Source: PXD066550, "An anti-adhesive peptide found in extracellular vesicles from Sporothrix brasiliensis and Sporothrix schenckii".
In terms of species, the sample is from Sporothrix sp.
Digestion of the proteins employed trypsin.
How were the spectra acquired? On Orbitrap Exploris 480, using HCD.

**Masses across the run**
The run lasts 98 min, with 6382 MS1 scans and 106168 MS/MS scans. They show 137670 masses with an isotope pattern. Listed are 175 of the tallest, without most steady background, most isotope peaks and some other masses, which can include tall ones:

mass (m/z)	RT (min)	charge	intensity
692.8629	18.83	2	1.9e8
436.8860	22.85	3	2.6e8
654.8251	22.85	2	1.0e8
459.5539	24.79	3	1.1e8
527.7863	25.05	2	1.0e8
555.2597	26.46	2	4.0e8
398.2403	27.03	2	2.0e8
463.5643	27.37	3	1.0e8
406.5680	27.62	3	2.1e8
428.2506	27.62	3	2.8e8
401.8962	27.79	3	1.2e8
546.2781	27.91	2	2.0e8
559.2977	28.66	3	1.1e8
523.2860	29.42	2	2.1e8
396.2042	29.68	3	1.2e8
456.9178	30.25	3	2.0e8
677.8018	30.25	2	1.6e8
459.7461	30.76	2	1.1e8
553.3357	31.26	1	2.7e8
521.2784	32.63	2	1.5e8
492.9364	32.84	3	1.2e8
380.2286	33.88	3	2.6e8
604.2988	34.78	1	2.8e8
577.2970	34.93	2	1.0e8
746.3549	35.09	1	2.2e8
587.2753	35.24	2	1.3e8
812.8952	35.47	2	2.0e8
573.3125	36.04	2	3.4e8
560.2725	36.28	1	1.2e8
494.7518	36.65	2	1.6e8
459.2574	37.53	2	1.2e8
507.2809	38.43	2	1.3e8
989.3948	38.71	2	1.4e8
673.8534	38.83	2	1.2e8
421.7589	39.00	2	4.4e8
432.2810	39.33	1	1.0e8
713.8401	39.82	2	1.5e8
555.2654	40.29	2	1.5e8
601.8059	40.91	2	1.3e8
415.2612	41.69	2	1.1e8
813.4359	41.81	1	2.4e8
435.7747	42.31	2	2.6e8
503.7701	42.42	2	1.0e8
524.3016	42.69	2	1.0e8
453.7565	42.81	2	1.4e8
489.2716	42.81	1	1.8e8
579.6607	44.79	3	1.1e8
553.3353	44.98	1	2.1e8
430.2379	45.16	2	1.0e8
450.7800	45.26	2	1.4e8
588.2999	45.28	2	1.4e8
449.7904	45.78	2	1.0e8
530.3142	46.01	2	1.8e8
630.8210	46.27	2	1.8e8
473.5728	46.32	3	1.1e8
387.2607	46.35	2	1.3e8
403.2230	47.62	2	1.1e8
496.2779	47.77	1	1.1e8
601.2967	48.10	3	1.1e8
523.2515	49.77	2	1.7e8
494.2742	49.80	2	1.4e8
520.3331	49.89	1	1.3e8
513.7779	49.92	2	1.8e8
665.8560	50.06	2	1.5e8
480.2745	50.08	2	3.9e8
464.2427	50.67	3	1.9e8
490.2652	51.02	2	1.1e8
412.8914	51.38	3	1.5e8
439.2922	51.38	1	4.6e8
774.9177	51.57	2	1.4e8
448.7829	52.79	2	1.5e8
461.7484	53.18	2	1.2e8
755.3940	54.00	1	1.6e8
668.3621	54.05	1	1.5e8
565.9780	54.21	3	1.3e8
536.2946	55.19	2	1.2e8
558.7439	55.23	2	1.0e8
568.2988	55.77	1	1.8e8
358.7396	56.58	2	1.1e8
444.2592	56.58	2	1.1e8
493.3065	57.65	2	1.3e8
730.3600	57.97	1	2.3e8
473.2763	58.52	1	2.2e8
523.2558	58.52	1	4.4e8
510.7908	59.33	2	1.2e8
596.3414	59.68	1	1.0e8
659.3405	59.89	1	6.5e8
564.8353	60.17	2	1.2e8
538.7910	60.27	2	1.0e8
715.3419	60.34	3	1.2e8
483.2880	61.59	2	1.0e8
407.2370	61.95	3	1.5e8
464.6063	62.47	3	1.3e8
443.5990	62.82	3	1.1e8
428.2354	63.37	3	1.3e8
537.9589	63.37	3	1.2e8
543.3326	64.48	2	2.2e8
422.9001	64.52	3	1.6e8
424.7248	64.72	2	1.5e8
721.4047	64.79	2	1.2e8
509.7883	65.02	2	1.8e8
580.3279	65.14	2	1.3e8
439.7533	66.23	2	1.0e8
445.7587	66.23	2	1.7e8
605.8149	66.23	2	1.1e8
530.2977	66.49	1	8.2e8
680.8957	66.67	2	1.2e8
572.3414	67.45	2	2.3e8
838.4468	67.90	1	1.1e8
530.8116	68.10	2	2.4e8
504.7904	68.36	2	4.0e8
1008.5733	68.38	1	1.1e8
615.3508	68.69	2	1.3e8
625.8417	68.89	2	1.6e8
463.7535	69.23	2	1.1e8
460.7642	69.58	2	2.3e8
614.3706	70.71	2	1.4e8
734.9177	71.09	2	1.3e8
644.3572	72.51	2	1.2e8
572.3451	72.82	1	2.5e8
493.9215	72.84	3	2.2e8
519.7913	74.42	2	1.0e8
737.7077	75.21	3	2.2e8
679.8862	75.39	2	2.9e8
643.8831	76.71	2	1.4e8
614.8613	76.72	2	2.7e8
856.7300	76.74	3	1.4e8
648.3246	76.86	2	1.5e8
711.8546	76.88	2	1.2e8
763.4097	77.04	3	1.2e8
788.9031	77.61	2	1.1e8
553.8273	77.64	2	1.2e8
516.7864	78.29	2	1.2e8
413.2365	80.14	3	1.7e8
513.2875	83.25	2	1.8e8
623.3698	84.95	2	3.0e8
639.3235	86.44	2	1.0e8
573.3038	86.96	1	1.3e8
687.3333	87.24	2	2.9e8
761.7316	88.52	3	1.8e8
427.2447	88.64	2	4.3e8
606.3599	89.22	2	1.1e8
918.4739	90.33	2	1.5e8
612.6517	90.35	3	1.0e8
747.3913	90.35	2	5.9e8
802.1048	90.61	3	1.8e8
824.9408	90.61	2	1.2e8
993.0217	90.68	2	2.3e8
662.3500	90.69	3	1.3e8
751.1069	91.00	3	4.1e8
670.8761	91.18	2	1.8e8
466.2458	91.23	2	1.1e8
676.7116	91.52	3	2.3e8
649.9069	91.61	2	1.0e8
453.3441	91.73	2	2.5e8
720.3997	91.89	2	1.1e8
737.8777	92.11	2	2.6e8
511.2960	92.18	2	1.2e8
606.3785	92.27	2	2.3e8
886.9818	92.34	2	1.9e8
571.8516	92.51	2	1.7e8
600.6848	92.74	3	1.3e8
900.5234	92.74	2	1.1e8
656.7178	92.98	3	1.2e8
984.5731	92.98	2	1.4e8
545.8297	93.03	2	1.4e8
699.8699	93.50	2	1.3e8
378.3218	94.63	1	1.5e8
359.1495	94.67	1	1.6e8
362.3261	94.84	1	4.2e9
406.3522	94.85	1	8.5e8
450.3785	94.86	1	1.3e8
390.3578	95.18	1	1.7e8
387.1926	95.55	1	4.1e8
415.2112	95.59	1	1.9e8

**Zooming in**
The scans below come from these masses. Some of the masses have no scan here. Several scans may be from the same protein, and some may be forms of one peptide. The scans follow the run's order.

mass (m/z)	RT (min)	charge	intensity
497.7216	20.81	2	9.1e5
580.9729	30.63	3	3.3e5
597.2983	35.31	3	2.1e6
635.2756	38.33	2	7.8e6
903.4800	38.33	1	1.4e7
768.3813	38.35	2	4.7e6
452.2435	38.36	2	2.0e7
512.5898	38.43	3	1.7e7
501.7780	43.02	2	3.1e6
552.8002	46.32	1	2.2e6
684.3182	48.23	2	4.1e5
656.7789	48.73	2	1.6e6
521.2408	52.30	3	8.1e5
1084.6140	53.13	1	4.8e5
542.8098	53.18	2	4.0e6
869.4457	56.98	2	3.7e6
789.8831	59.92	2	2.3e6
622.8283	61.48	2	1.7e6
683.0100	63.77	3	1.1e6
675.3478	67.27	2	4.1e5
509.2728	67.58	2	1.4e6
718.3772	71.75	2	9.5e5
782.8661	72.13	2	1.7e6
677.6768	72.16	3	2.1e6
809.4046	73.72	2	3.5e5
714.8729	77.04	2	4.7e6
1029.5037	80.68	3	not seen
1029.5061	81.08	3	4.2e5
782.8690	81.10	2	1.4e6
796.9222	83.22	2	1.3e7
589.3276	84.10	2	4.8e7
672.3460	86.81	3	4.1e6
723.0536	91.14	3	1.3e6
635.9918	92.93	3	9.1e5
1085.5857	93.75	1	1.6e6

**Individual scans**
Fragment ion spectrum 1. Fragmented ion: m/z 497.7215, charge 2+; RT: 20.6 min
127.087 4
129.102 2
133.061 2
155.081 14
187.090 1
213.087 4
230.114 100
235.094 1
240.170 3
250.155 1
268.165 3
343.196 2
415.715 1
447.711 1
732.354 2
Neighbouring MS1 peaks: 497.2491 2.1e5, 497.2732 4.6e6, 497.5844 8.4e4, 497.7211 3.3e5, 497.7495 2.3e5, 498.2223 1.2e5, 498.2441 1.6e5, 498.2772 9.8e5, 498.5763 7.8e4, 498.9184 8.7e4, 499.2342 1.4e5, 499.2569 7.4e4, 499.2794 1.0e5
Best hit: MMEETTPR, probability 0.60
Protein: Major facilitator superfamily (MFS) profile domain-containing protein (SEUCBS140593_003127, A0ABP0BCC9, Sporothrix eucalyptigena), if the peptide is right
Peak annotations: a2 = 235.094, y6 = 732.354

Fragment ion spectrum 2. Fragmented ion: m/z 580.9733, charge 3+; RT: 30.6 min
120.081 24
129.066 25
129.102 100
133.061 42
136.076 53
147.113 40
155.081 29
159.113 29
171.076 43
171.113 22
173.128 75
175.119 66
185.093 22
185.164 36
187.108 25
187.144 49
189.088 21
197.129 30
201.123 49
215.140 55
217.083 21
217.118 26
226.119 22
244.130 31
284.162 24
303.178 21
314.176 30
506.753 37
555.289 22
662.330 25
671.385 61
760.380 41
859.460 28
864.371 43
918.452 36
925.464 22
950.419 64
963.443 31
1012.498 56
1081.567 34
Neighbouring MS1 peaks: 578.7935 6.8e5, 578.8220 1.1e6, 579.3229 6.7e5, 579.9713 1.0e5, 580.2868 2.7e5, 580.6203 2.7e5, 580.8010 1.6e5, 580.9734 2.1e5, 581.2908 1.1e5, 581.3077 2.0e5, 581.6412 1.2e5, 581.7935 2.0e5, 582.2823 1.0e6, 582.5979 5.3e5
Best hit: LTSVQTVSGSGANHVGAR, probability 0.90
Protein: Aspartate aminotransferase (SEUCBS140593_002980, A0ABP0BBZ6, Sporothrix eucalyptigena)
Peak annotations: y1 = 175.119, a2 = 187.144, b2-H2O = 197.129, b2 = 215.140, internal VSG-H2O = 226.119, internal VSG = 244.130, b3-H2O = 284.162, y3 = 303.178, y11(2+) = 506.753, y14-NH3(2+) = 662.330, y10 = 925.464, y11 = 1012.498

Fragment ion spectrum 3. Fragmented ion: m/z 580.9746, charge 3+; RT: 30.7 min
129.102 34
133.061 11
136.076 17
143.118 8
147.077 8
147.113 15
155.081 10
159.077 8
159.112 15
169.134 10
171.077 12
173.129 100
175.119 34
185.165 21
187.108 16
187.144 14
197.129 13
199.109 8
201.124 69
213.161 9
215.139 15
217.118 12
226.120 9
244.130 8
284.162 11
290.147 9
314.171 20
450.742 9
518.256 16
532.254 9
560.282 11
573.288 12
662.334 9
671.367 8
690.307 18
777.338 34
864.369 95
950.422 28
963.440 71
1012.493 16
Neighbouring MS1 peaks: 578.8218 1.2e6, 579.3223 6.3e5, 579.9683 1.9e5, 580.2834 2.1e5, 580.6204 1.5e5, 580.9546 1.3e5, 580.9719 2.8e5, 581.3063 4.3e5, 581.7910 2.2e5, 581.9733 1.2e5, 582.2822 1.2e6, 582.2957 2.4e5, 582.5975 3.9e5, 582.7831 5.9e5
The same precursor as scan 2 and at about the same time. Recurring here: that scan's b2, y1 and y11.
Best hit: LTSVQTVSGSGANHVGAR, probability 0.60
Protein: Aspartate aminotransferase (SEUCBS140593_002980, A0ABP0BBZ6, Sporothrix eucalyptigena), if the peptide is right
Peak annotations: y1 = 175.119, a2 = 187.144, b2-H2O = 197.129, b2 = 215.139, b3-H2O = 284.162, y14-NH3(2+) = 662.334, y11 = 1012.493

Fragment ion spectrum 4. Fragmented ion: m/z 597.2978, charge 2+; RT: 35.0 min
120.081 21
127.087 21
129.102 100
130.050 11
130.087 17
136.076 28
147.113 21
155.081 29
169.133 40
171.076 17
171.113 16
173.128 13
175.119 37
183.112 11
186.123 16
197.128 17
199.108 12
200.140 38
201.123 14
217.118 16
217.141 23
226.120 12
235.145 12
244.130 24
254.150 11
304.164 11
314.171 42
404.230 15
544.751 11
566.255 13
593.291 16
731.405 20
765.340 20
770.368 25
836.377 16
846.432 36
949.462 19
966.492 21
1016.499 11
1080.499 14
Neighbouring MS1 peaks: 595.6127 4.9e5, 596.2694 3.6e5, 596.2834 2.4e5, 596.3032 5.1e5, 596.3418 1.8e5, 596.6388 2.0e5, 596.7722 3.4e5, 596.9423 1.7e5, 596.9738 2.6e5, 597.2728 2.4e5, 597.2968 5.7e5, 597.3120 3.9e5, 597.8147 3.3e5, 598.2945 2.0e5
Best hit: IMLATGSTDER, probability 0.90
Protein: Protein mak11 (MAK11, A0ABP0AJV7, Sporothrix eucalyptigena)
Peak annotations: y1 = 175.119, y2 = 304.164, y7 = 765.340, y8 = 836.377, y9 = 949.462, y10 = 1080.499

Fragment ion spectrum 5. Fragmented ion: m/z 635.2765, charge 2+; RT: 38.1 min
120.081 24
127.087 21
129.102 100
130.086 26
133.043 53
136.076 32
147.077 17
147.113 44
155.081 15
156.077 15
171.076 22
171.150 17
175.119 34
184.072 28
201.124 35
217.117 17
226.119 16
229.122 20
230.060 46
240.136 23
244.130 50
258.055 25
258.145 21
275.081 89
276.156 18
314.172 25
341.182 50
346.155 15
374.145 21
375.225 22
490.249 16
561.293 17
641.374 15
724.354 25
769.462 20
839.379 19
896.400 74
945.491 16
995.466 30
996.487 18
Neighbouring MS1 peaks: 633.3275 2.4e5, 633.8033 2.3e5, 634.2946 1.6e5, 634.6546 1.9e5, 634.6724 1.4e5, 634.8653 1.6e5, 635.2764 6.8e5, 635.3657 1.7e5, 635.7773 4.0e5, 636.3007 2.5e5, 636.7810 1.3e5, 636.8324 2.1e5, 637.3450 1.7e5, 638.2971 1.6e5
Best hit: C[Carbamidomethyl]NVGDYADVEK, probability 0.99
Protein: L-xylulose reductase (LXR1, A0ABP0BAT8, Sporothrix eucalyptigena) (or a close relative)
Peak annotations: y1-H2O = 129.102, y1-NH3 = 130.086, a1 = 133.043, imm(Y) = 136.076, y1 = 147.113, b2-NH3 = 258.055, y2-H2O = 258.145, b2 = 275.081, y2 = 276.156, a3 = 346.155, b3 = 374.145, y3 = 375.225, y4 = 490.249, y5 = 561.293, y6 = 724.354, y7 = 839.379, y8 = 896.400, y9 = 995.466

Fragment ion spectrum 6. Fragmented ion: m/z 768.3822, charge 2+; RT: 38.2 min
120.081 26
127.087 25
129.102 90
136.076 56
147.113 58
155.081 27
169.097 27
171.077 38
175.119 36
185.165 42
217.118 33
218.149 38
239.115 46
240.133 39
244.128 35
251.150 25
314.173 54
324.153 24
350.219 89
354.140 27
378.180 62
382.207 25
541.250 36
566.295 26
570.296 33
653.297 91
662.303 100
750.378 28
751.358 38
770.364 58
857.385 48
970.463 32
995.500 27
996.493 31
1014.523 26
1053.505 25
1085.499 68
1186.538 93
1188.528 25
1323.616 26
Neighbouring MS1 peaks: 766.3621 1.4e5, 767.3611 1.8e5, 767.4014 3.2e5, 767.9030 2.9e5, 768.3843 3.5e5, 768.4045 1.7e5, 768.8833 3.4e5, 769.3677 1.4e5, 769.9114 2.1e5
Best hit: VIHTDLSGTAYC[Carbamidomethyl]AK, probability 0.99
Protein: L-xylulose reductase (LXR1, A0ABP0BAT8, Sporothrix eucalyptigena)
Peak annotations: y1-H2O = 129.102, imm(Y) = 136.076, y1 = 147.113, a2 = 185.165, y2 = 218.149, internal HT = 239.115, internal IH = 251.150, b3 = 350.219, internal HTD = 354.140, y3 = 378.180, y4 = 541.250, b5 = 566.295, y12-H2O(2+) = 653.297, y12(2+) = 662.303, y7 = 770.364, y8 = 857.385, y9 = 970.463, b10 = 995.500, y10 = 1085.499, y11 = 1186.538, y12 = 1323.616

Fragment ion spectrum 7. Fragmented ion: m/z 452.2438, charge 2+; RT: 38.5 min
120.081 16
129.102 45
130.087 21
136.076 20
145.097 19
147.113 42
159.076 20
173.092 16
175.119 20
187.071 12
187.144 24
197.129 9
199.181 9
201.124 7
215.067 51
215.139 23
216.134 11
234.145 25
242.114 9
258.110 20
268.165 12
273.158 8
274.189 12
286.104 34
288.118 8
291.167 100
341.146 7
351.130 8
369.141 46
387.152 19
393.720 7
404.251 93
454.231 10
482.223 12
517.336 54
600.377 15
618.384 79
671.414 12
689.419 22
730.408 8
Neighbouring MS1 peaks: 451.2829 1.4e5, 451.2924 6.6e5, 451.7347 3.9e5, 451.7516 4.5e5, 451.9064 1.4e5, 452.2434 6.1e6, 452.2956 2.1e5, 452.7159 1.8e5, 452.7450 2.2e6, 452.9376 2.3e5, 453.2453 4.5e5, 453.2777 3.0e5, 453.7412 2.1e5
Best hit: [Acetyl]-GDATIIGSK, probability 0.99
Protein: Large ribosomal subunit protein eL14 domain-containing protein (SEUCBS140593_010563, A0ABP0D3A5, Sporothrix eucalyptigena)
Peak annotations: y1-H2O = 129.102, y1-NH3 = 130.087, internal AT-CO = 145.097, y1 = 147.113, internal AT = 173.092, a2 = 187.071, internal TI-CO = 187.144, internal TI-H2O = 197.129, b2 = 215.067, internal TI = 215.139, y2-H2O = 216.134, y2 = 234.145, a3 = 258.110, y3-H2O = 273.158, b3 = 286.104, internal DAT = 288.118, y3 = 291.167, b4-H2O = 369.141, b4 = 387.152, y8-H2O(2+) = 393.720, y4 = 404.251, b5-H2O = 482.223, y5 = 517.336, y6-H2O = 600.377, y6 = 618.384, y7-H2O = 671.414, y7 = 689.419

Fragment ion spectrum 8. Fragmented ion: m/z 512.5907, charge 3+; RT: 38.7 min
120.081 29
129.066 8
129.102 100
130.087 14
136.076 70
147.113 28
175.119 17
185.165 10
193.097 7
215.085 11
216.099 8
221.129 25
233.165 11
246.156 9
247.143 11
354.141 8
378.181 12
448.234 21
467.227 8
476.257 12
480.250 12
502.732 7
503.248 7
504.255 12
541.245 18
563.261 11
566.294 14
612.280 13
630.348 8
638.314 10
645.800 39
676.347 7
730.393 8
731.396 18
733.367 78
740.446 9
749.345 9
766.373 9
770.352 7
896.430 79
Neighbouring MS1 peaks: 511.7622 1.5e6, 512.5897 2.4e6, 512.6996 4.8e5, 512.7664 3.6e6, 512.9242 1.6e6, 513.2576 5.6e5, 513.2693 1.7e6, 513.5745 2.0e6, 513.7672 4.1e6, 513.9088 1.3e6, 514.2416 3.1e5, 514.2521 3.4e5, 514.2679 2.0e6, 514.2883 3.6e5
Same neutral mass as scan 6, at another charge. Shared peaks include that scan's b5, y1, y3, y4 and y7.
Best hit: VIHTDLSGTAYC[Carbamidomethyl]AK, probability 0.90
Protein: L-xylulose reductase (LXR1, A0ABP0BAT8, Sporothrix eucalyptigena)
Peak annotations: y1-H2O = 129.102, y1-NH3 = 130.087, imm(Y) = 136.076, y1 = 147.113, a2 = 185.165, internal HTD = 354.141, y3 = 378.181, internal IHTD = 467.227, y4 = 541.245, b5 = 566.294, y5 = 612.280, y7 = 770.352

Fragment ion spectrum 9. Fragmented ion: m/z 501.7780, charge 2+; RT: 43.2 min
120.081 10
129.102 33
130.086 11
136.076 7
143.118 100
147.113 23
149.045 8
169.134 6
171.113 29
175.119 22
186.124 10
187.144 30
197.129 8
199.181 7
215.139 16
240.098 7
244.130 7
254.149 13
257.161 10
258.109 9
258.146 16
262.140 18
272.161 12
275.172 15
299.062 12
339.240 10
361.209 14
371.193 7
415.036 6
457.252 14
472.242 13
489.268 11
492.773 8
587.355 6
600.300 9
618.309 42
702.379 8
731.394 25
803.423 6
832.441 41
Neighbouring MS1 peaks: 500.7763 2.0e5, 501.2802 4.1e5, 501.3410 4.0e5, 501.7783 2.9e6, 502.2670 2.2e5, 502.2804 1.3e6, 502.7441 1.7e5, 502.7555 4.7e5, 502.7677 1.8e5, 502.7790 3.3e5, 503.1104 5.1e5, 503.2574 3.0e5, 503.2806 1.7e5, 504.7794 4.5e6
Best hit: GLTLEQVDK, probability 0.99
Protein: Major facilitator superfamily (MFS) profile domain-containing protein (SEUCBS140593_003127, A0ABP0BCC9, Sporothrix eucalyptigena)
Peak annotations: y1-H2O = 129.102, y1-NH3 = 130.086, a2 = 143.118, y1 = 147.113, b2 = 171.113, internal LT-CO = 187.144, internal LT-H2O = 197.129, internal LT = 215.139, internal EQ-H2O = 240.098, y2-H2O = 244.130, b3-H2O = 254.149, internal EQ = 258.109, y2 = 262.140, b3 = 272.161, y3 = 361.209, internal LEQ = 371.193, y4-NH3 = 472.242, y4 = 489.268, prec-H2O(2+) = 492.773, y5-H2O = 600.300, y5 = 618.309, y6 = 731.394, y7 = 832.441

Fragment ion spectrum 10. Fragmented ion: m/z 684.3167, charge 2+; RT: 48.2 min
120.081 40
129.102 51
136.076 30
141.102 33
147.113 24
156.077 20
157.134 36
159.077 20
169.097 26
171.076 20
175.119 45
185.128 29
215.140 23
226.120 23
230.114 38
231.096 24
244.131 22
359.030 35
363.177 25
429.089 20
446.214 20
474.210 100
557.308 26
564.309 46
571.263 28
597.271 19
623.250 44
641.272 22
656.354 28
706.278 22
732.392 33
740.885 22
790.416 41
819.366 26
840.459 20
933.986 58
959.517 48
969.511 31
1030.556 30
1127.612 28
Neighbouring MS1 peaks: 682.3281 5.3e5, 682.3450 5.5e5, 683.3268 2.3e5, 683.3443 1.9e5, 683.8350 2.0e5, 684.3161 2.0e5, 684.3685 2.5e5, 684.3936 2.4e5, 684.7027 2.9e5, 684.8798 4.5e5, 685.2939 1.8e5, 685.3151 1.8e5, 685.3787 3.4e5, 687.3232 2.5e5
Best hit: GTGSFVITASM[Oxidation]SGH, probability 0.45
Protein: L-xylulose reductase (LXR1, A0ABP0BAT8, Sporothrix eucalyptigena), if the peptide is right
Peak annotations: imm(F) = 120.081, y1 = 156.077, b2 = 159.077, y7 = 706.278, y8 = 819.366

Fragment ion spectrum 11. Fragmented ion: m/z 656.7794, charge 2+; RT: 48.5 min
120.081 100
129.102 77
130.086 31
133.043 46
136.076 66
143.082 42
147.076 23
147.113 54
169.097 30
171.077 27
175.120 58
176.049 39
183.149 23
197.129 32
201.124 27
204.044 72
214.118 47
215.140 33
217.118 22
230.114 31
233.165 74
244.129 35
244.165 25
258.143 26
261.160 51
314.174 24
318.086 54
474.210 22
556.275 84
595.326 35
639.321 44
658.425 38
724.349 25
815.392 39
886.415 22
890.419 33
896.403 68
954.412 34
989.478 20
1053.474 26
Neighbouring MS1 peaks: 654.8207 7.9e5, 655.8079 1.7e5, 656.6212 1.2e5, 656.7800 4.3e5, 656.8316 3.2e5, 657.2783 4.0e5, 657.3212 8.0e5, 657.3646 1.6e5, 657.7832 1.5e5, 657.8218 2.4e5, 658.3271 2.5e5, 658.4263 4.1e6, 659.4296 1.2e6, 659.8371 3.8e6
Against scan 5, this peptide measures about 43.01 Da heavier. The peaks in common include that scan's y1, y6 and y8. Shifted by that mass: that scan's b2 to 318.086.
Best hit: [Carbamyl]-C[Carbamidomethyl]NVGDYADVEK, probability 0.90
Protein: L-xylulose reductase (LXR1, A0ABP0BAT8, Sporothrix eucalyptigena) (or a close relative)
Peak annotations: y1-H2O = 129.102, y1-NH3 = 130.086, imm(C(cam)) = 133.043, imm(Y) = 136.076, y1 = 147.113, a1 = 176.049, b1 = 204.044, y2-H2O = 258.143, b2 = 318.086, y6 = 724.349, y8 = 896.403

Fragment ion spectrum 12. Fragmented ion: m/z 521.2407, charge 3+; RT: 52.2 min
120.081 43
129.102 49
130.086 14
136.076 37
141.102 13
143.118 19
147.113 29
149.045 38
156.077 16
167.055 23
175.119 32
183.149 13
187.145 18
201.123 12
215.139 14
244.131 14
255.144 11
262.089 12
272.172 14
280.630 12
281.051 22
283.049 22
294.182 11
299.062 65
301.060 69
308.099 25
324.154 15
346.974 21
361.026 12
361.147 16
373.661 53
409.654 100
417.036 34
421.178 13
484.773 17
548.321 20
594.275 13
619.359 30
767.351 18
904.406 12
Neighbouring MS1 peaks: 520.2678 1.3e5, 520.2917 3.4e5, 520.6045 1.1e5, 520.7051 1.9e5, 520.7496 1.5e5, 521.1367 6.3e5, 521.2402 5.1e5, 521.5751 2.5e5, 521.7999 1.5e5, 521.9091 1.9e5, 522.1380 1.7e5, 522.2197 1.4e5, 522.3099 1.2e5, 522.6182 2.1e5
Best hit: ITC[Carbamidomethyl]PWHGAC[Carbamidomethyl]FNAK, probability 0.90
Protein: Apoptosis-inducing factor 1 (aif1, A0ABP0BFX8, Sporothrix eucalyptigena)
Peak annotations: imm(F) = 120.081, y1-H2O = 129.102, y1-NH3 = 130.086, y1 = 147.113, a2 = 187.145, y2-NH3 = 201.123, b2 = 215.139, y10(2+) = 594.275, y7 = 767.351, y8 = 904.406

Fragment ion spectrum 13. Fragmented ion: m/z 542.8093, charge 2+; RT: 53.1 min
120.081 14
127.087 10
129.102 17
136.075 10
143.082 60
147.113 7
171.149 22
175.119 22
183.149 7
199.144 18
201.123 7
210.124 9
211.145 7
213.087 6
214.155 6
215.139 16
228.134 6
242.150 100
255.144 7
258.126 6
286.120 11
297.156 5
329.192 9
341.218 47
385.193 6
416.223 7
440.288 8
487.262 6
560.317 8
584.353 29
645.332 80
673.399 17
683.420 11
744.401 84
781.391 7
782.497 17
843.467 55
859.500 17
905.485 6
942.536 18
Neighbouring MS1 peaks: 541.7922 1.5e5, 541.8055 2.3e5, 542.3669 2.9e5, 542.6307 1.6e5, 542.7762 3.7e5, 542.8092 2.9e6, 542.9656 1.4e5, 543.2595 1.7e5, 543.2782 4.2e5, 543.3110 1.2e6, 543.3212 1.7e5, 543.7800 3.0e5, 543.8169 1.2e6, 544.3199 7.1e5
Best hit: [Carbamyl]-VVVVTGASGPR, probability 0.90
Protein: L-xylulose reductase (LXR1, A0ABP0BAT8, Sporothrix eucalyptigena)
Peak annotations: b1 = 143.082, internal VV-CO = 171.149, y1 = 175.119, internal VV = 199.144, internal VT = 201.123, a2 = 214.155, b2 = 242.150, y2-NH3 = 255.144, y3 = 329.192, b3 = 341.218, y4 = 416.223, b4 = 440.288, y5 = 487.262, y7 = 645.332, y8 = 744.401, y9 = 843.467, y10 = 942.536

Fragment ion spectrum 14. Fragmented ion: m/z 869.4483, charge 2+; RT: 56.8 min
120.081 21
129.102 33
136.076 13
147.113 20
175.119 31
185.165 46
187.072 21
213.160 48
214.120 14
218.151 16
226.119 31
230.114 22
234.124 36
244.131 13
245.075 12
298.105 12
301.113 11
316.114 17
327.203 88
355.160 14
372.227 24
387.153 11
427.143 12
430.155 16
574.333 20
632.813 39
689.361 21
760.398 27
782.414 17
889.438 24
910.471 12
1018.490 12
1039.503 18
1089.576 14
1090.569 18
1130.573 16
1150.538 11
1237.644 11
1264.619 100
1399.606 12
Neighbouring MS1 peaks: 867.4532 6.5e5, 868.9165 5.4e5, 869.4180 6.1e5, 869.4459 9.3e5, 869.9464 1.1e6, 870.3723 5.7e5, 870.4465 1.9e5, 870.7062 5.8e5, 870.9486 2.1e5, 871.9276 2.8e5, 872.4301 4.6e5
Best hit: IVNFPQEQTSYNVAK, probability 0.99
Protein: L-xylulose reductase (LXR1, A0ABP0BAT8, Sporothrix eucalyptigena)
Peak annotations: imm(F) = 120.081, y1-H2O = 129.102, imm(Y) = 136.076, y1 = 147.113, a2 = 185.165, b2 = 213.160, internal VN = 214.120, y2 = 218.151, internal PQ = 226.119, internal QT = 230.114, b3 = 327.203, internal PQE = 355.160, y11(2+) = 632.813, y8 = 910.471, y9 = 1039.503, y10-NH3 = 1150.538, y11 = 1264.619

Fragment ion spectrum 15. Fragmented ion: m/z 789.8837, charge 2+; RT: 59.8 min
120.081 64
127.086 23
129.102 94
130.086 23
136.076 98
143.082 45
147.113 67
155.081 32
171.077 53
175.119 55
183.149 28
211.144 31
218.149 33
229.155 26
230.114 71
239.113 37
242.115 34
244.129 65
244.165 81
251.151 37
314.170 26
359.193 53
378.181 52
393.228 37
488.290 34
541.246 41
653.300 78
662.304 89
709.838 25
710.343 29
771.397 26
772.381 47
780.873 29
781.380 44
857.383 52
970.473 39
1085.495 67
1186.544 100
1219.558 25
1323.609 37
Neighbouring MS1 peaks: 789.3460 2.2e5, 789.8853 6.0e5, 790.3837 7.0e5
Compared with scan 8, the neutral mass is about 43.00 Da heavier. The peaks in common include that scan's y1, y3 and y4.
Best hit: [Carbamyl]-VIHTDLSGTAYC[Carbamidomethyl]AK, probability 0.90
Protein: L-xylulose reductase (LXR1, A0ABP0BAT8, Sporothrix eucalyptigena)
Peak annotations: y1-H2O = 129.102, y1-NH3 = 130.086, imm(Y) = 136.076, b1 = 143.082, y1 = 147.113, y2 = 218.149, internal GTA = 230.114, internal HT = 239.113, internal IH = 251.151, internal LSGT = 359.193, y3 = 378.181, b3 = 393.228, y4 = 541.246, y12-H2O(2+) = 653.300, y12(2+) = 662.304, y13-H2O(2+) = 709.838, y13-H2O(2+) M+1 = 710.343, prec-H2O(2+) = 780.873, prec-H2O(2+) M+1 = 781.380, y8 = 857.383, y9 = 970.473, y10 = 1085.495, y11 = 1186.544, y12 = 1323.609

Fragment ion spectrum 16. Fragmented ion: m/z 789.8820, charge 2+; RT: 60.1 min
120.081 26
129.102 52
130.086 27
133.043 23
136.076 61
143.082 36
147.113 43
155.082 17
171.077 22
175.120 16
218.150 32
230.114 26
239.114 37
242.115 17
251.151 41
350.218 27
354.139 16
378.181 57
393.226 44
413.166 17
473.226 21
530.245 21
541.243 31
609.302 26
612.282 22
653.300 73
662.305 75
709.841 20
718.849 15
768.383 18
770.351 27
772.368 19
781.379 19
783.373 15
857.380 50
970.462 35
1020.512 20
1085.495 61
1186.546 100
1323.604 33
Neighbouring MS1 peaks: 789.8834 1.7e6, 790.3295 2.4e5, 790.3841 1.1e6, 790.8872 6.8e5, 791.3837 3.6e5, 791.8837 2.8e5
Same precursor as scan 15 and at about the same time. Shared peaks include that scan's y3, y4, y8, y9, y10, y11, y12 and y12(2+).
Best hit: [Carbamyl]-VIHTDLSGTAYC[Carbamidomethyl]AK, probability 0.90
Protein: L-xylulose reductase (LXR1, A0ABP0BAT8, Sporothrix eucalyptigena)
Peak annotations: y1-H2O = 129.102, y1-NH3 = 130.086, imm(C(cam)) = 133.043, imm(Y) = 136.076, b1 = 143.082, y1 = 147.113, y2 = 218.150, internal GTA = 230.114, internal HT = 239.114, internal IH = 251.151, internal HTD = 354.139, y3 = 378.181, b3 = 393.226, y4 = 541.243, b5 = 609.302, y5 = 612.282, y12-H2O(2+) = 653.300, y12(2+) = 662.305, y13-H2O(2+) = 709.841, y13(2+) = 718.849, y7 = 770.351, y8 = 857.380, y9 = 970.462, b10-H2O = 1020.512, y10 = 1085.495, y11 = 1186.546, y12 = 1323.604

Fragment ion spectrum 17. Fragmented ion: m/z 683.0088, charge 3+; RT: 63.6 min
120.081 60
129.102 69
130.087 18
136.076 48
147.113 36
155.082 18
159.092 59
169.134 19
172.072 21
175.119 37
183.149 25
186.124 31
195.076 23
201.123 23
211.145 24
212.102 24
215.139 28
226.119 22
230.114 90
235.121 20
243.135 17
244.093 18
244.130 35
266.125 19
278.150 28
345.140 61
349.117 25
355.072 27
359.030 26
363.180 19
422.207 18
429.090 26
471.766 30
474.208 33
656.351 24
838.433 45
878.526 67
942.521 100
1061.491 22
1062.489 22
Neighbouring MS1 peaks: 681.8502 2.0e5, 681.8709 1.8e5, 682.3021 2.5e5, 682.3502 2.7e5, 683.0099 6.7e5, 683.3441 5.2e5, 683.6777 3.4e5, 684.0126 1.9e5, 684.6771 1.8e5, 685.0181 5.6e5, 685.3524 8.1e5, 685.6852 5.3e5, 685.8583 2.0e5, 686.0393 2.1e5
Best hit: TQDLWNSM[Oxidation]IPM[Oxidation]GRPGLAK, probability 0.60
Protein: a variant or close relative of L-xylulose reductase (LXR1, A0ABP0BAT8, Sporothrix eucalyptigena), if the peptide is right
Peak annotations: y1-H2O = 129.102, y1-NH3 = 130.087, y1 = 147.113, imm(W) = 159.092, y2-NH3 = 201.123, b2-H2O = 212.102, b2 = 230.114, b3 = 345.140, internal NSM[Oxidation] = 349.117, y9(2+) = 471.766, y9-CH4SO = 878.526, y9 = 942.521

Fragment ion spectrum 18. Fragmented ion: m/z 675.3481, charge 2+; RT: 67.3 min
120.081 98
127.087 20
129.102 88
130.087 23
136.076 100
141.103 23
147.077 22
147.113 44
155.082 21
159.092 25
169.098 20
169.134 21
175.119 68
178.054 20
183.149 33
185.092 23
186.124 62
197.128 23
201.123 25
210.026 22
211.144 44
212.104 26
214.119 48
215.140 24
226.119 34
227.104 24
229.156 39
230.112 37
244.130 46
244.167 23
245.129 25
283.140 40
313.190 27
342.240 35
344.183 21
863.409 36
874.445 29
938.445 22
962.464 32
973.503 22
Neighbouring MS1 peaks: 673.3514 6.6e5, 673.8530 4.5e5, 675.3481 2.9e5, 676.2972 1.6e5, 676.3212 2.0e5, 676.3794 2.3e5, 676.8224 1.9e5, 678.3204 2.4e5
Best hit: NVVVFGM[Oxidation]DSLPR, probability 0.15 / PAGGLGEAASPSAHK, probability 0.10
More than one peptide fits the precursor and some of the fragments.
Protein: Protein mak11 (MAK11, A0ABP0AJV7, Sporothrix eucalyptigena), if the peptide is right
Peak annotations for the first candidate: imm(F) = 120.081, y1 = 175.119, a2 = 186.124, b2 = 214.119, b3 = 313.190, y8-CH4SO = 874.445, y8 = 938.445

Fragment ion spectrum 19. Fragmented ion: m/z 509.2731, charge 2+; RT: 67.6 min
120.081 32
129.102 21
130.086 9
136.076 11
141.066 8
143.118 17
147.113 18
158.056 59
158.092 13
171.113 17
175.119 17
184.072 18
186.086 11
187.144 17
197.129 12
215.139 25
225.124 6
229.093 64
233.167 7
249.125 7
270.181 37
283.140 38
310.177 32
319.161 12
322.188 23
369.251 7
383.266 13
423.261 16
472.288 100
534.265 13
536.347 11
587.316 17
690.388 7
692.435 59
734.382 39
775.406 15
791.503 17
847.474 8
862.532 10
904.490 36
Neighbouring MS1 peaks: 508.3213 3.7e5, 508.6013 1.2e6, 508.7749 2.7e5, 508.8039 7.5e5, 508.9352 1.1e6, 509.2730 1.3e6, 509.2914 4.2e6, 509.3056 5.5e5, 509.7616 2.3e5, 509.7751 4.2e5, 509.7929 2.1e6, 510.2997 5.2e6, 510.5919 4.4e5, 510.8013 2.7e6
Best hit: ELGALPDFR, probability 0.75
Protein: THIF-type NAD/FAD binding fold domain-containing protein (SEUCBS140593_004094, A0ABP0BLJ6, Sporothrix eucalyptigena), if the peptide is right
Peak annotations: imm(F) = 120.081, y1-NH3 = 158.092, y1 = 175.119, a2 = 215.139, b2-H2O = 225.124, y2 = 322.188, y4 = 534.265, y7 = 775.406

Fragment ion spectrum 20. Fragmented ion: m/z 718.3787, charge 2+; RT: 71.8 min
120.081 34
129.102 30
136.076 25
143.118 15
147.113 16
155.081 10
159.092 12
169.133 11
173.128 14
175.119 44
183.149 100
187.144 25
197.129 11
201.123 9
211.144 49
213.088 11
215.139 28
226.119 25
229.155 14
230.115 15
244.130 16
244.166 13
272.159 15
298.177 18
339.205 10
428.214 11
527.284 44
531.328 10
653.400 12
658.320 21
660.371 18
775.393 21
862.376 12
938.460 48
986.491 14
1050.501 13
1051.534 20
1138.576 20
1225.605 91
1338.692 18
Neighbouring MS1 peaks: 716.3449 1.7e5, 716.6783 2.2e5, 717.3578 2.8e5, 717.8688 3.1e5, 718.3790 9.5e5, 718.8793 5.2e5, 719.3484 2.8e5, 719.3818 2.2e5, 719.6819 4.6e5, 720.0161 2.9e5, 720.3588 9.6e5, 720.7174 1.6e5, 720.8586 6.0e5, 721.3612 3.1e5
Best hit: PLSSLYDEATLAR, probability 0.99
Protein: THIF-type NAD/FAD binding fold domain-containing protein (SEUCBS140593_004094, A0ABP0BLJ6, Sporothrix eucalyptigena)
Peak annotations: imm(Y) = 136.076, internal LS-CO = 173.128, y1 = 175.119, a2 = 183.149, internal TL-CO = 187.144, internal TL-H2O = 197.129, internal LS = 201.123, b2 = 211.144, internal TL = 215.139, b3 = 298.177, y5 = 531.328, y6 = 660.371, y7 = 775.393, y8 = 938.460, y9 = 1051.534, y10 = 1138.576, y11 = 1225.605, y12 = 1338.692

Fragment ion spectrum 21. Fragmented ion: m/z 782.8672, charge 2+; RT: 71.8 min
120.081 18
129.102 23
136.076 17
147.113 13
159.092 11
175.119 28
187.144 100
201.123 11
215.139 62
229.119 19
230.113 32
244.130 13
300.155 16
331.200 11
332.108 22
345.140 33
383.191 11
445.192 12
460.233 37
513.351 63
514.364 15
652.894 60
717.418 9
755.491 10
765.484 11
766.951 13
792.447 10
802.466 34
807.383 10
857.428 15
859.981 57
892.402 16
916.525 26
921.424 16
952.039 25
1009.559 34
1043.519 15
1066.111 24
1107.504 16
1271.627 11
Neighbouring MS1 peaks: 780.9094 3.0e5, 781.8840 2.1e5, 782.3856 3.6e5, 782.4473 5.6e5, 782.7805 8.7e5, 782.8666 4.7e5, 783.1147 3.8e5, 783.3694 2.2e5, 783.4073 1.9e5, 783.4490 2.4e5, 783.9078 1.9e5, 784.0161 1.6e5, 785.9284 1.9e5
Best hit: TQDLWNSM[Oxidation]IPMGR, probability 0.99
Protein: a variant or close relative of L-xylulose reductase (LXR1, A0ABP0BAT8, Sporothrix eucalyptigena)
Peak annotations: imm(W) = 159.092, y1 = 175.119, b2 = 230.113, b3 = 345.140, y4 = 460.233, y7 = 807.383, y8-CH4SO = 857.428, y8 = 921.424, y9 = 1107.504

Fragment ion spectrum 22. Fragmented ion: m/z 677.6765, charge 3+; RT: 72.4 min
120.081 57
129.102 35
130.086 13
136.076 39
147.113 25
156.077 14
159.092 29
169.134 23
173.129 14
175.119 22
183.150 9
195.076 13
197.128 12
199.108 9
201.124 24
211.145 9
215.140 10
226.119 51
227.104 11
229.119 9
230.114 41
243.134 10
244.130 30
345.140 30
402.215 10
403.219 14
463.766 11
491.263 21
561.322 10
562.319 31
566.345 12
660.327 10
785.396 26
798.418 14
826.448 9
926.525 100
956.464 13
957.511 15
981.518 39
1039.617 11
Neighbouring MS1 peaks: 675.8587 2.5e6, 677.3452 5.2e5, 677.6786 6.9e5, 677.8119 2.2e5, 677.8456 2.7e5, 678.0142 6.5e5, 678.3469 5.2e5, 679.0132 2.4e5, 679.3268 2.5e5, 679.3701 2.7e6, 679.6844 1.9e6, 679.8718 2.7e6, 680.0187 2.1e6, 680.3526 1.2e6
Relative to scan 21, this peptide measures about 466.29 Da heavier. The peaks in common include that scan's b2 and b3. Moved by the same mass: that scan's y4 to 926.525 (y9 here).
Best hit: TQDLWNSM[Oxidation]IPMGRPGLAK, probability 0.90
Protein: a variant or close relative of L-xylulose reductase (LXR1, A0ABP0BAT8, Sporothrix eucalyptigena)
Peak annotations: y1-H2O = 129.102, y1-NH3 = 130.086, y1 = 147.113, imm(W) = 159.092, y2-NH3 = 201.124, b2 = 230.114, b3 = 345.140, y9(2+) = 463.766, y9 = 926.525, y10 = 1039.617

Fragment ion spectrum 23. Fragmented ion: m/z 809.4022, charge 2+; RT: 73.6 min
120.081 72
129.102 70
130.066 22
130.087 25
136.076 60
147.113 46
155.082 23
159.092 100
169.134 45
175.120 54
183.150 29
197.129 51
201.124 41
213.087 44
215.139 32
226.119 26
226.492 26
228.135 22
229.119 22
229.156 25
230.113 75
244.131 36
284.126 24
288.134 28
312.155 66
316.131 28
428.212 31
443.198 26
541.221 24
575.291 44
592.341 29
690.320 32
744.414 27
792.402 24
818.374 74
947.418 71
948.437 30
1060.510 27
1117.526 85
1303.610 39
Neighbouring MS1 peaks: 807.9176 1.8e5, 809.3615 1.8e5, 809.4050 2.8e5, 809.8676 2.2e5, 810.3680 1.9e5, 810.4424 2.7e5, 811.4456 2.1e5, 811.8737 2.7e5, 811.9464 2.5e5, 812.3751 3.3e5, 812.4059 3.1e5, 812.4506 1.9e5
Best hit: DPVMVQSAELMNVGK, probability 0.90
Protein: Apoptosis-inducing factor 1 (aif1, A0ABP0BFX8, Sporothrix eucalyptigena)
Peak annotations: y1-H2O = 129.102, y1-NH3 = 130.087, y1 = 147.113, b2 = 213.087, b3 = 312.155, b4 = 443.198

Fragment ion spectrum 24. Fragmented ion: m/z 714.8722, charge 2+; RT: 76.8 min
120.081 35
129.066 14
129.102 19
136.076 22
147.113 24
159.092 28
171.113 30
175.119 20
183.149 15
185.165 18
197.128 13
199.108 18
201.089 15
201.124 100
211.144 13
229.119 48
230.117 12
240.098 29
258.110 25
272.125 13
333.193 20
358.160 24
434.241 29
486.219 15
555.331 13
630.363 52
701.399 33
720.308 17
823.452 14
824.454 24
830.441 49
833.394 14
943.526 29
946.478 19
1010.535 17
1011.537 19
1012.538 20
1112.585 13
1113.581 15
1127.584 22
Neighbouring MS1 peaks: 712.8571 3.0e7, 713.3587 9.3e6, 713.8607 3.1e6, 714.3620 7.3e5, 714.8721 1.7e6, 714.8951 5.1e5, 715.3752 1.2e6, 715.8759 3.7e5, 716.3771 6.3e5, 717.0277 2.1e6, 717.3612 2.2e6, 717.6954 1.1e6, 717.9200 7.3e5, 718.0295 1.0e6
Best hit: no reliable match

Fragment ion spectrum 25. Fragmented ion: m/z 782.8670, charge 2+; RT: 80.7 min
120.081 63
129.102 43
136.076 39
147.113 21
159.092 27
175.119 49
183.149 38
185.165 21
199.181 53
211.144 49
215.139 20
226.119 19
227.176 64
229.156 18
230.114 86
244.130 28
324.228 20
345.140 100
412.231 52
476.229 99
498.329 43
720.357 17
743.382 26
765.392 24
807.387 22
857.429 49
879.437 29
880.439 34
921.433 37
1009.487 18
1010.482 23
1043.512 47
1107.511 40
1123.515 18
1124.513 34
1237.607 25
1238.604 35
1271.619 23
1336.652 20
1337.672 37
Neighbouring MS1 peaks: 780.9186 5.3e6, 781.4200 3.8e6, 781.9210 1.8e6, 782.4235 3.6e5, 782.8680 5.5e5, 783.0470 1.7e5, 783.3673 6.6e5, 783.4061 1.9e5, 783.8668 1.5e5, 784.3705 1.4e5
The same precursor as scan 21, but 9 min later. A modification may sit on another residue here, which would move the fragments between the two sites. Recurring here: scan 21's b2, b3, y1, y7, y8 and y9.
Best hit: TQDLWNSMIPM[Oxidation]GR, probability 0.95
Protein: a variant or close relative of L-xylulose reductase (LXR1, A0ABP0BAT8, Sporothrix eucalyptigena)
Peak annotations: imm(W) = 159.092, y1 = 175.119, b2 = 230.114, b3 = 345.140, y4-CH4SO = 412.231, y4 = 476.229, y6 = 720.357, y7 = 807.387, y8-CH4SO = 857.429, y8 = 921.433, y9-CH4SO = 1043.512, y9 = 1107.511, y11-CH4SO = 1271.619

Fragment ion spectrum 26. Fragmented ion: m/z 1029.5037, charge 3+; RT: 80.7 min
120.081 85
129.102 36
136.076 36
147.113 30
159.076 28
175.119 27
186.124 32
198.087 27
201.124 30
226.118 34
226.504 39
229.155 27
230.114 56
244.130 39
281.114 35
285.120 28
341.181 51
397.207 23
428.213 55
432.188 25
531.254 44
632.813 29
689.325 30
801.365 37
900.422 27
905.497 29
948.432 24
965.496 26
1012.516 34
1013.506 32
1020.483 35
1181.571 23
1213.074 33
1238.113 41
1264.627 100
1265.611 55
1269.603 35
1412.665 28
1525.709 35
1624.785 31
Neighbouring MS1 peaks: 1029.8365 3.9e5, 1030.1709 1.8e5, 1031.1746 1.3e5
Compared with scan 14, this peptide measures about 1348.61 Da heavier. Shared peaks include scan 14's y1, y11 and y11(2+).
Best hit: GTGSFVITASM[Oxidation]SGHIVNFPQEQTSYNVAK, probability 0.90
Protein: L-xylulose reductase (LXR1, A0ABP0BAT8, Sporothrix eucalyptigena)
Peak annotations: imm(F) = 120.081, y1-H2O = 129.102, imm(Y) = 136.076, y1 = 147.113, b2 = 159.076, b3-H2O = 198.087, y2-NH3 = 201.124, internal PQ = 226.118, internal QT = 230.114, b4-H2O = 285.120, y6(2+) = 341.181, b5-H2O = 432.188, b6-H2O = 531.254, y11(2+) = 632.813, y22(2+) = 1213.074, y11 = 1264.627, y23(2+) = 1269.603, y13 = 1525.709, y14 = 1624.785

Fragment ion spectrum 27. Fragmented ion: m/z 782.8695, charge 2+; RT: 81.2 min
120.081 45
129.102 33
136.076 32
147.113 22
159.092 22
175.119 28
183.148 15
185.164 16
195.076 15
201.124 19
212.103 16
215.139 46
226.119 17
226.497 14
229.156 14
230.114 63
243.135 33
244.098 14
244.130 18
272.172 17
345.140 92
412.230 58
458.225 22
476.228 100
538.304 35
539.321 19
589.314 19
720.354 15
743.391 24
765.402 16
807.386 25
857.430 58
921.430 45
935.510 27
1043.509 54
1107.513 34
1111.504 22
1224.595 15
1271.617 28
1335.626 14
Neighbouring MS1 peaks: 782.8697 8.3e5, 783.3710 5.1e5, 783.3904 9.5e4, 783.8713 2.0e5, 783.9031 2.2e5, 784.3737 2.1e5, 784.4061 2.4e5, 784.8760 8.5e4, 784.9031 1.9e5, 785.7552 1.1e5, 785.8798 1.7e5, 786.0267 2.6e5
Same precursor as scan 21, but 9 min later. A modification may sit on another residue here, which would move the fragments between the two sites. Shared peaks include scan 21's b2, b3, y1, y7, y8 and y9.
Best hit: TQDLWNSMIPM[Oxidation]GR, probability 0.98
Protein: a variant or close relative of L-xylulose reductase (LXR1, A0ABP0BAT8, Sporothrix eucalyptigena)
Peak annotations: imm(W) = 159.092, y1 = 175.119, b2-H2O = 212.103, b2 = 230.114, b3 = 345.140, y4-CH4SO = 412.230, b4 = 458.225, y4 = 476.228, y5 = 589.314, y6 = 720.354, y7-CH4SO = 743.391, y7 = 807.386, y8-CH4SO = 857.430, y8 = 921.430, y9-CH4SO = 1043.509, y9 = 1107.513, y11-CH4SO = 1271.617, y11 = 1335.626

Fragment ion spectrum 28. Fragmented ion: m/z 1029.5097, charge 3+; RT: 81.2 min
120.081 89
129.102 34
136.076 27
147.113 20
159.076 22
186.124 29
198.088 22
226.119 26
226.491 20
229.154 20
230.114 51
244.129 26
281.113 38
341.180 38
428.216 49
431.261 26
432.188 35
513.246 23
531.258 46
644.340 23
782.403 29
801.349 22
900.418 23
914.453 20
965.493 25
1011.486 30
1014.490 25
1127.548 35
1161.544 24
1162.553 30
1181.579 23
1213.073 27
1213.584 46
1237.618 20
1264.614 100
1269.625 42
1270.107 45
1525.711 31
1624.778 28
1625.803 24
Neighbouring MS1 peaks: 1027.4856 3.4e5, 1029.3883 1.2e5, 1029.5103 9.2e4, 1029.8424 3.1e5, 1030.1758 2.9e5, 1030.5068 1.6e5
The same precursor as scan 26. Recurring here: scan 26's b2, y1, y6(2+), y11, y13, y14, y22(2+) and y23(2+).
Best hit: GTGSFVITASM[Oxidation]SGHIVNFPQEQTSYNVAK, probability 0.90
Protein: L-xylulose reductase (LXR1, A0ABP0BAT8, Sporothrix eucalyptigena)
Peak annotations: imm(F) = 120.081, y1-H2O = 129.102, imm(Y) = 136.076, y1 = 147.113, b2 = 159.076, b3-H2O = 198.088, internal PQ = 226.119, internal QT = 230.114, y6(2+) = 341.180, y4 = 431.261, b5-H2O = 432.188, b6-H2O = 531.258, b7-H2O = 644.340, y7 = 782.403, y21(2+) = 1162.553, y22(2+) = 1213.073, y22(2+) M+1 = 1213.584, y23-CH4SO(2+) = 1237.618, y11 = 1264.614, y23(2+) = 1269.625, y13 = 1525.711, y14 = 1624.778

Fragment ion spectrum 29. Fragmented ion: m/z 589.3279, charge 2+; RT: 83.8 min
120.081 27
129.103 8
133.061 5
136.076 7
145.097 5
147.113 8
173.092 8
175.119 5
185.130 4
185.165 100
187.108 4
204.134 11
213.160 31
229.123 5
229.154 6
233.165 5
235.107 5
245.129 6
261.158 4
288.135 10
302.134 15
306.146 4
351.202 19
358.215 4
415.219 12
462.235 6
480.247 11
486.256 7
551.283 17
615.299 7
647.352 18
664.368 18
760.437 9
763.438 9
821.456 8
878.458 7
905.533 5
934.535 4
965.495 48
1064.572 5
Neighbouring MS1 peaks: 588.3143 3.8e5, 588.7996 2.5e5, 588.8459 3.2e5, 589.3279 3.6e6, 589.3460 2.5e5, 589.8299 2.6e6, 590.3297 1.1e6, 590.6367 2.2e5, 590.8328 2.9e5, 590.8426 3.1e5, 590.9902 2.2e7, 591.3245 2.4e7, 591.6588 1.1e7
Best hit: not identified

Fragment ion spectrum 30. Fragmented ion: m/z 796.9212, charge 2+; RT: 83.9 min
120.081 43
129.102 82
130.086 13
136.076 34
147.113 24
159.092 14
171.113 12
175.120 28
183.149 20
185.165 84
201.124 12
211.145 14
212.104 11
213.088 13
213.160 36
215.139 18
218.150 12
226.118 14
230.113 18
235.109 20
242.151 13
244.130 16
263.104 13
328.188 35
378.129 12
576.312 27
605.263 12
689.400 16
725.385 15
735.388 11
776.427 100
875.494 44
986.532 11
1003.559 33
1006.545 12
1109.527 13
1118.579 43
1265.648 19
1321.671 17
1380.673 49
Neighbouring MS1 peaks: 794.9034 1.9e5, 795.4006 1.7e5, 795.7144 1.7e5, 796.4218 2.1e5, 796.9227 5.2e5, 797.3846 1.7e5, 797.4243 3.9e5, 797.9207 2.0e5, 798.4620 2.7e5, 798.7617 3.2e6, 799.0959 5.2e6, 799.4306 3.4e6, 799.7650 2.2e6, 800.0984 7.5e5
Best hit: LVDFDQVSLSSLNR, probability 0.99
Protein: THIF-type NAD/FAD binding fold domain-containing protein (SEUCBS140593_004094, A0ABP0BLJ6, Sporothrix eucalyptigena)
Peak annotations: imm(F) = 120.081, y1 = 175.120, a2 = 185.165, internal SL = 201.124, b2 = 213.160, internal DF-CO = 235.109, internal DF = 263.104, b3 = 328.188, internal DFD = 378.129, y5 = 576.312, y6 = 689.400, y7 = 776.427, y8 = 875.494, y9-NH3 = 986.532, y9 = 1003.559, y10 = 1118.579, y11 = 1265.648, y12 = 1380.673

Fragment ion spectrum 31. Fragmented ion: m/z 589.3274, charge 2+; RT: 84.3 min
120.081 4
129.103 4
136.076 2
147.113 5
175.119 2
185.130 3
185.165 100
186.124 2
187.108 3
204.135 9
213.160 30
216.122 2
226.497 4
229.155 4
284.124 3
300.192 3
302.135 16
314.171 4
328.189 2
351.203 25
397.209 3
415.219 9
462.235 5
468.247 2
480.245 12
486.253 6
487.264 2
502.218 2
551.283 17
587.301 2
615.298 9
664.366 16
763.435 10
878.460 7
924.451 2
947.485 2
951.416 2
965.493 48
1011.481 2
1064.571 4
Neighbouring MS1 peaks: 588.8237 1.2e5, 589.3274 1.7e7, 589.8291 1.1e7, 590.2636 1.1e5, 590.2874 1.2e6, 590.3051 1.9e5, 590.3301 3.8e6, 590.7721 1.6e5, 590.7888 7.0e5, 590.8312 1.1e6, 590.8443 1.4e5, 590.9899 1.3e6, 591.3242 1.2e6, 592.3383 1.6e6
Best hit: unassigned

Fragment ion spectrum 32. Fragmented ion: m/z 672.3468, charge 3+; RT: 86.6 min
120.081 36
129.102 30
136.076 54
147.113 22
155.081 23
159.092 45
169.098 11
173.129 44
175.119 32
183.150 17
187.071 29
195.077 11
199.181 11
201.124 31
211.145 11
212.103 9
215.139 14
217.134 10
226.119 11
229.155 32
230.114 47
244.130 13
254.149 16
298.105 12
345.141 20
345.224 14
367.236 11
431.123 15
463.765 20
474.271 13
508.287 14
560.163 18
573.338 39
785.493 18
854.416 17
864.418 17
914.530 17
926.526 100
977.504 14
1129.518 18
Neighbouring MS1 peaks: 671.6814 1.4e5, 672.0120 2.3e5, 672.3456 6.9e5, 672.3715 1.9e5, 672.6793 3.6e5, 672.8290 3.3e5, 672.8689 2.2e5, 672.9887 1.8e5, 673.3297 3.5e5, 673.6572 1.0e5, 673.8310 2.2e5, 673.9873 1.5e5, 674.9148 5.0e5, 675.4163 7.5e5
Relative to scan 22, this peptide measures about 15.99 Da lighter. Recurring here: scan 22's b2, b3, y1, y9 and y9(2+).
Best hit: TQDLWNSMIPMGRPGLAK, probability 0.60
Protein: a variant or close relative of L-xylulose reductase (LXR1, A0ABP0BAT8, Sporothrix eucalyptigena), if the peptide is right
Peak annotations: y1-H2O = 129.102, y1 = 147.113, imm(W) = 159.092, y2-NH3 = 201.124, b2-H2O = 212.103, b2 = 230.114, b3 = 345.141, y9(2+) = 463.765, y9 = 926.526

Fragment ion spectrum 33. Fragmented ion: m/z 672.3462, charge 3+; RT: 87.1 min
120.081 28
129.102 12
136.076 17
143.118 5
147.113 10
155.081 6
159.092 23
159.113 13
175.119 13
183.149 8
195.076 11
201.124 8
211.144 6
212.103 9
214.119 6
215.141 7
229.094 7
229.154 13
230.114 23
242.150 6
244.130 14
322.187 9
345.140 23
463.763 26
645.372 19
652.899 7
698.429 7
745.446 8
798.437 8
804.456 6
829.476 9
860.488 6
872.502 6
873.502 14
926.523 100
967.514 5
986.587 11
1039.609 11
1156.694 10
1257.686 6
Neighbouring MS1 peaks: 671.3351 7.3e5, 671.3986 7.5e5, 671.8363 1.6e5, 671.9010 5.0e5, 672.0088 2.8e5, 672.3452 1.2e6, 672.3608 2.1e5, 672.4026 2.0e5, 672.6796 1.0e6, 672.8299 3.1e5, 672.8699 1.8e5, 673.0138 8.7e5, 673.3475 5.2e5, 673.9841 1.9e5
Against scan 22, this peptide measures about 15.99 Da lighter. Recurring here: scan 22's b2, b3, y1, y9, y9(2+) and y10.
Best hit: TQDLWNSMIPMGRPGLAK, probability 0.90
Protein: a variant or close relative of L-xylulose reductase (LXR1, A0ABP0BAT8, Sporothrix eucalyptigena)
Peak annotations: y1-H2O = 129.102, y1 = 147.113, internal PG = 155.081, imm(W) = 159.092, internal IP-CO = 183.149, y2-NH3 = 201.124, internal IP = 211.144, b2-H2O = 212.103, b2 = 230.114, internal GLA = 242.150, b3 = 345.140, y9(2+) = 463.763, y7 = 698.429, y8 = 829.476, y9 = 926.523, y10 = 1039.609, y12 = 1257.686

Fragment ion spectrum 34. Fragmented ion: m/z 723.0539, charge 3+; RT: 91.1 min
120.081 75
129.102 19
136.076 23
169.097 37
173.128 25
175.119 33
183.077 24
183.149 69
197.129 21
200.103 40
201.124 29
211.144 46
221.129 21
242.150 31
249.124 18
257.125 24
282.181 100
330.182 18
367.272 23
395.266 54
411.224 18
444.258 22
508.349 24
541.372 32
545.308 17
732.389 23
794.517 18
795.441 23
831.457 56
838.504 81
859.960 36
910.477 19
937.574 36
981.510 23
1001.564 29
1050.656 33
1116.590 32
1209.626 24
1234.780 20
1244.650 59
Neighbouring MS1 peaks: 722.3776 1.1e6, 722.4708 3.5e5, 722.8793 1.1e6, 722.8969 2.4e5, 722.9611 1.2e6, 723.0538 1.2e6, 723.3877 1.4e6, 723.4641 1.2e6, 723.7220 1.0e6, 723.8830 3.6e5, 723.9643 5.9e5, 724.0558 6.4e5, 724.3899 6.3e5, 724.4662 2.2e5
Best hit: VTFTPAIEVDIADHITPATR, probability 0.90
Protein: cystathionine gamma-lyase (CYS3, A0ABP0C610, Sporothrix eucalyptigena)
Peak annotations: imm(F) = 120.081, a2 = 173.128, y1 = 175.119, b2 = 201.124, internal PAI = 282.181, b3-H2O = 330.182, internal PAIE = 411.224, y4 = 444.258, y5 = 545.308, y16(2+) = 859.960, y8 = 910.477, y9 = 981.510, y11 = 1209.626

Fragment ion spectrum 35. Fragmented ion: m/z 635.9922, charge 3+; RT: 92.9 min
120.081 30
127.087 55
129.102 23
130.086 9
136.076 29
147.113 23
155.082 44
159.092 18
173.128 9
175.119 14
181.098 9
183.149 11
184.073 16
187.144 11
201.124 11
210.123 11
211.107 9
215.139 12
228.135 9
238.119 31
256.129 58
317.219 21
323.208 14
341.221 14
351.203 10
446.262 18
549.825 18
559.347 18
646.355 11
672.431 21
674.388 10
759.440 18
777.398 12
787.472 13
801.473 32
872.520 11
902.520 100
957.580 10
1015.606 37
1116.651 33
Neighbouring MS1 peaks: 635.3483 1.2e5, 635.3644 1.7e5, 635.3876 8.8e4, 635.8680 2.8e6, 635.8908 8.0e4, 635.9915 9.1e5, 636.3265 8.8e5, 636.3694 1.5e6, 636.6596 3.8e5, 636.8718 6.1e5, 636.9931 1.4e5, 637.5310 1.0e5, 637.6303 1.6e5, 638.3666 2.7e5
Best hit: AQAGDYAEEVILEQLTR, probability 0.80 / DGDGAGVMTSIPHKFFVK, probability 0.05
More than one peptide fits the precursor and some of the fragments.
Protein: THIF-type NAD/FAD binding fold domain-containing protein (SEUCBS140593_004094, A0ABP0BLJ6, Sporothrix eucalyptigena), if the peptide is right
Peak annotations for the first candidate: imm(Y) = 136.076, y1 = 175.119, y5 = 646.355, y6 = 759.440, y7 = 872.520

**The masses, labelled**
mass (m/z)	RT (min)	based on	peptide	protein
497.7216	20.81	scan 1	MMEETTPR (uncertain)	Major facilitator superfamily (MFS) profile domain-containing protein (A0ABP0BCC9), if the peptide is right
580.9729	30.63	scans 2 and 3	LTSVQTVSGSGANHVGAR	Aspartate aminotransferase (A0ABP0BBZ6)
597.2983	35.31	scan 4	IMLATGSTDER	MAK11
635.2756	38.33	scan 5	C[Carbamidomethyl]NVGDYADVEK	LXR1 (or a close relative)
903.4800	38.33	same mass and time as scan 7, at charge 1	[Acetyl]-GDATIIGSK	Large ribosomal subunit protein eL14 domain-containing protein (A0ABP0D3A5)
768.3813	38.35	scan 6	VIHTDLSGTAYC[Carbamidomethyl]AK	LXR1
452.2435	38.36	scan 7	[Acetyl]-GDATIIGSK	Large ribosomal subunit protein eL14 domain-containing protein (A0ABP0D3A5)
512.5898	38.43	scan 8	VIHTDLSGTAYC[Carbamidomethyl]AK	LXR1
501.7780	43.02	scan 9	GLTLEQVDK	Major facilitator superfamily (MFS) profile domain-containing protein (A0ABP0BCC9)
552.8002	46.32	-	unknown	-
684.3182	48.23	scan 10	GTGSFVITASM[Oxidation]SGH (only a guess)	LXR1, if the peptide is right
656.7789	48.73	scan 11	[Carbamyl]-C[Carbamidomethyl]NVGDYADVEK	LXR1 (or a close relative)
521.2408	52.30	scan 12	ITC[Carbamidomethyl]PWHGAC[Carbamidomethyl]FNAK	aif1
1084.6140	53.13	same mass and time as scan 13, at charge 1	[Carbamyl]-VVVVTGASGPR	LXR1
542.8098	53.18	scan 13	[Carbamyl]-VVVVTGASGPR	LXR1
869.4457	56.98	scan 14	IVNFPQEQTSYNVAK	LXR1
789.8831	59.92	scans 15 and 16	[Carbamyl]-VIHTDLSGTAYC[Carbamidomethyl]AK	LXR1
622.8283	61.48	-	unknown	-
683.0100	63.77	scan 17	TQDLWNSM[Oxidation]IPM[Oxidation]GRPGLAK (uncertain)	a variant or close relative of LXR1, if the peptide is right
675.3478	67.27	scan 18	NVVVFGM[Oxidation]DSLPR (only a guess)	MAK11, if the peptide is right
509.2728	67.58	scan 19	ELGALPDFR (uncertain)	THIF-type NAD/FAD binding fold domain-containing protein (A0ABP0BLJ6), if the peptide is right
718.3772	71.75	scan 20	PLSSLYDEATLAR	THIF-type NAD/FAD binding fold domain-containing protein (A0ABP0BLJ6)
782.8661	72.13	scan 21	TQDLWNSM[Oxidation]IPMGR	a variant or close relative of LXR1
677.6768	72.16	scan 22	TQDLWNSM[Oxidation]IPMGRPGLAK	a variant or close relative of LXR1
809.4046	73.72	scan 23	DPVMVQSAELMNVGK	aif1
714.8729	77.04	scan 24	unknown	-
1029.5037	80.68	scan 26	GTGSFVITASM[Oxidation]SGHIVNFPQEQTSYNVAK	LXR1
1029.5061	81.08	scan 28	GTGSFVITASM[Oxidation]SGHIVNFPQEQTSYNVAK	LXR1
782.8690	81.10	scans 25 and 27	TQDLWNSMIPM[Oxidation]GR	a variant or close relative of LXR1
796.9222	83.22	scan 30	LVDFDQVSLSSLNR	THIF-type NAD/FAD binding fold domain-containing protein (A0ABP0BLJ6)
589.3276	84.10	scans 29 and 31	unknown	-
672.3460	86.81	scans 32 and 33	TQDLWNSMIPMGRPGLAK	a variant or close relative of LXR1
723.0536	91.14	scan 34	VTFTPAIEVDIADHITPATR	CYS3
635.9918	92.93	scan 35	AQAGDYAEEVILEQLTR (uncertain)	THIF-type NAD/FAD binding fold domain-containing protein (A0ABP0BLJ6), if the peptide is right
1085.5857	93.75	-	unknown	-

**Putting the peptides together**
- Scans 5, 6, 8, 11, 13, 14, 15, 16, 21, 22, 25, 26, 27, 28 and 33: 7 peptides of L-xylulose reductase (LXR1, A0ABP0BAT8, Sporothrix eucalyptigena) or of its close relatives. Scans 10, 17 and 32 may belong here too.
- Scans 12 and 23: 2 peptides of Apoptosis-inducing factor 1 (aif1, A0ABP0BFX8, Sporothrix eucalyptigena). These scans cover residues 66-78 and 520-534 of its 553 residues.
- Scans 20 and 30: 2 peptides of THIF-type NAD/FAD binding fold domain-containing protein (SEUCBS140593_004094, A0ABP0BLJ6, Sporothrix eucalyptigena). These scans cover residues 159-172 and 566-578 of its 593 residues. Scans 19 and 35 may belong here too.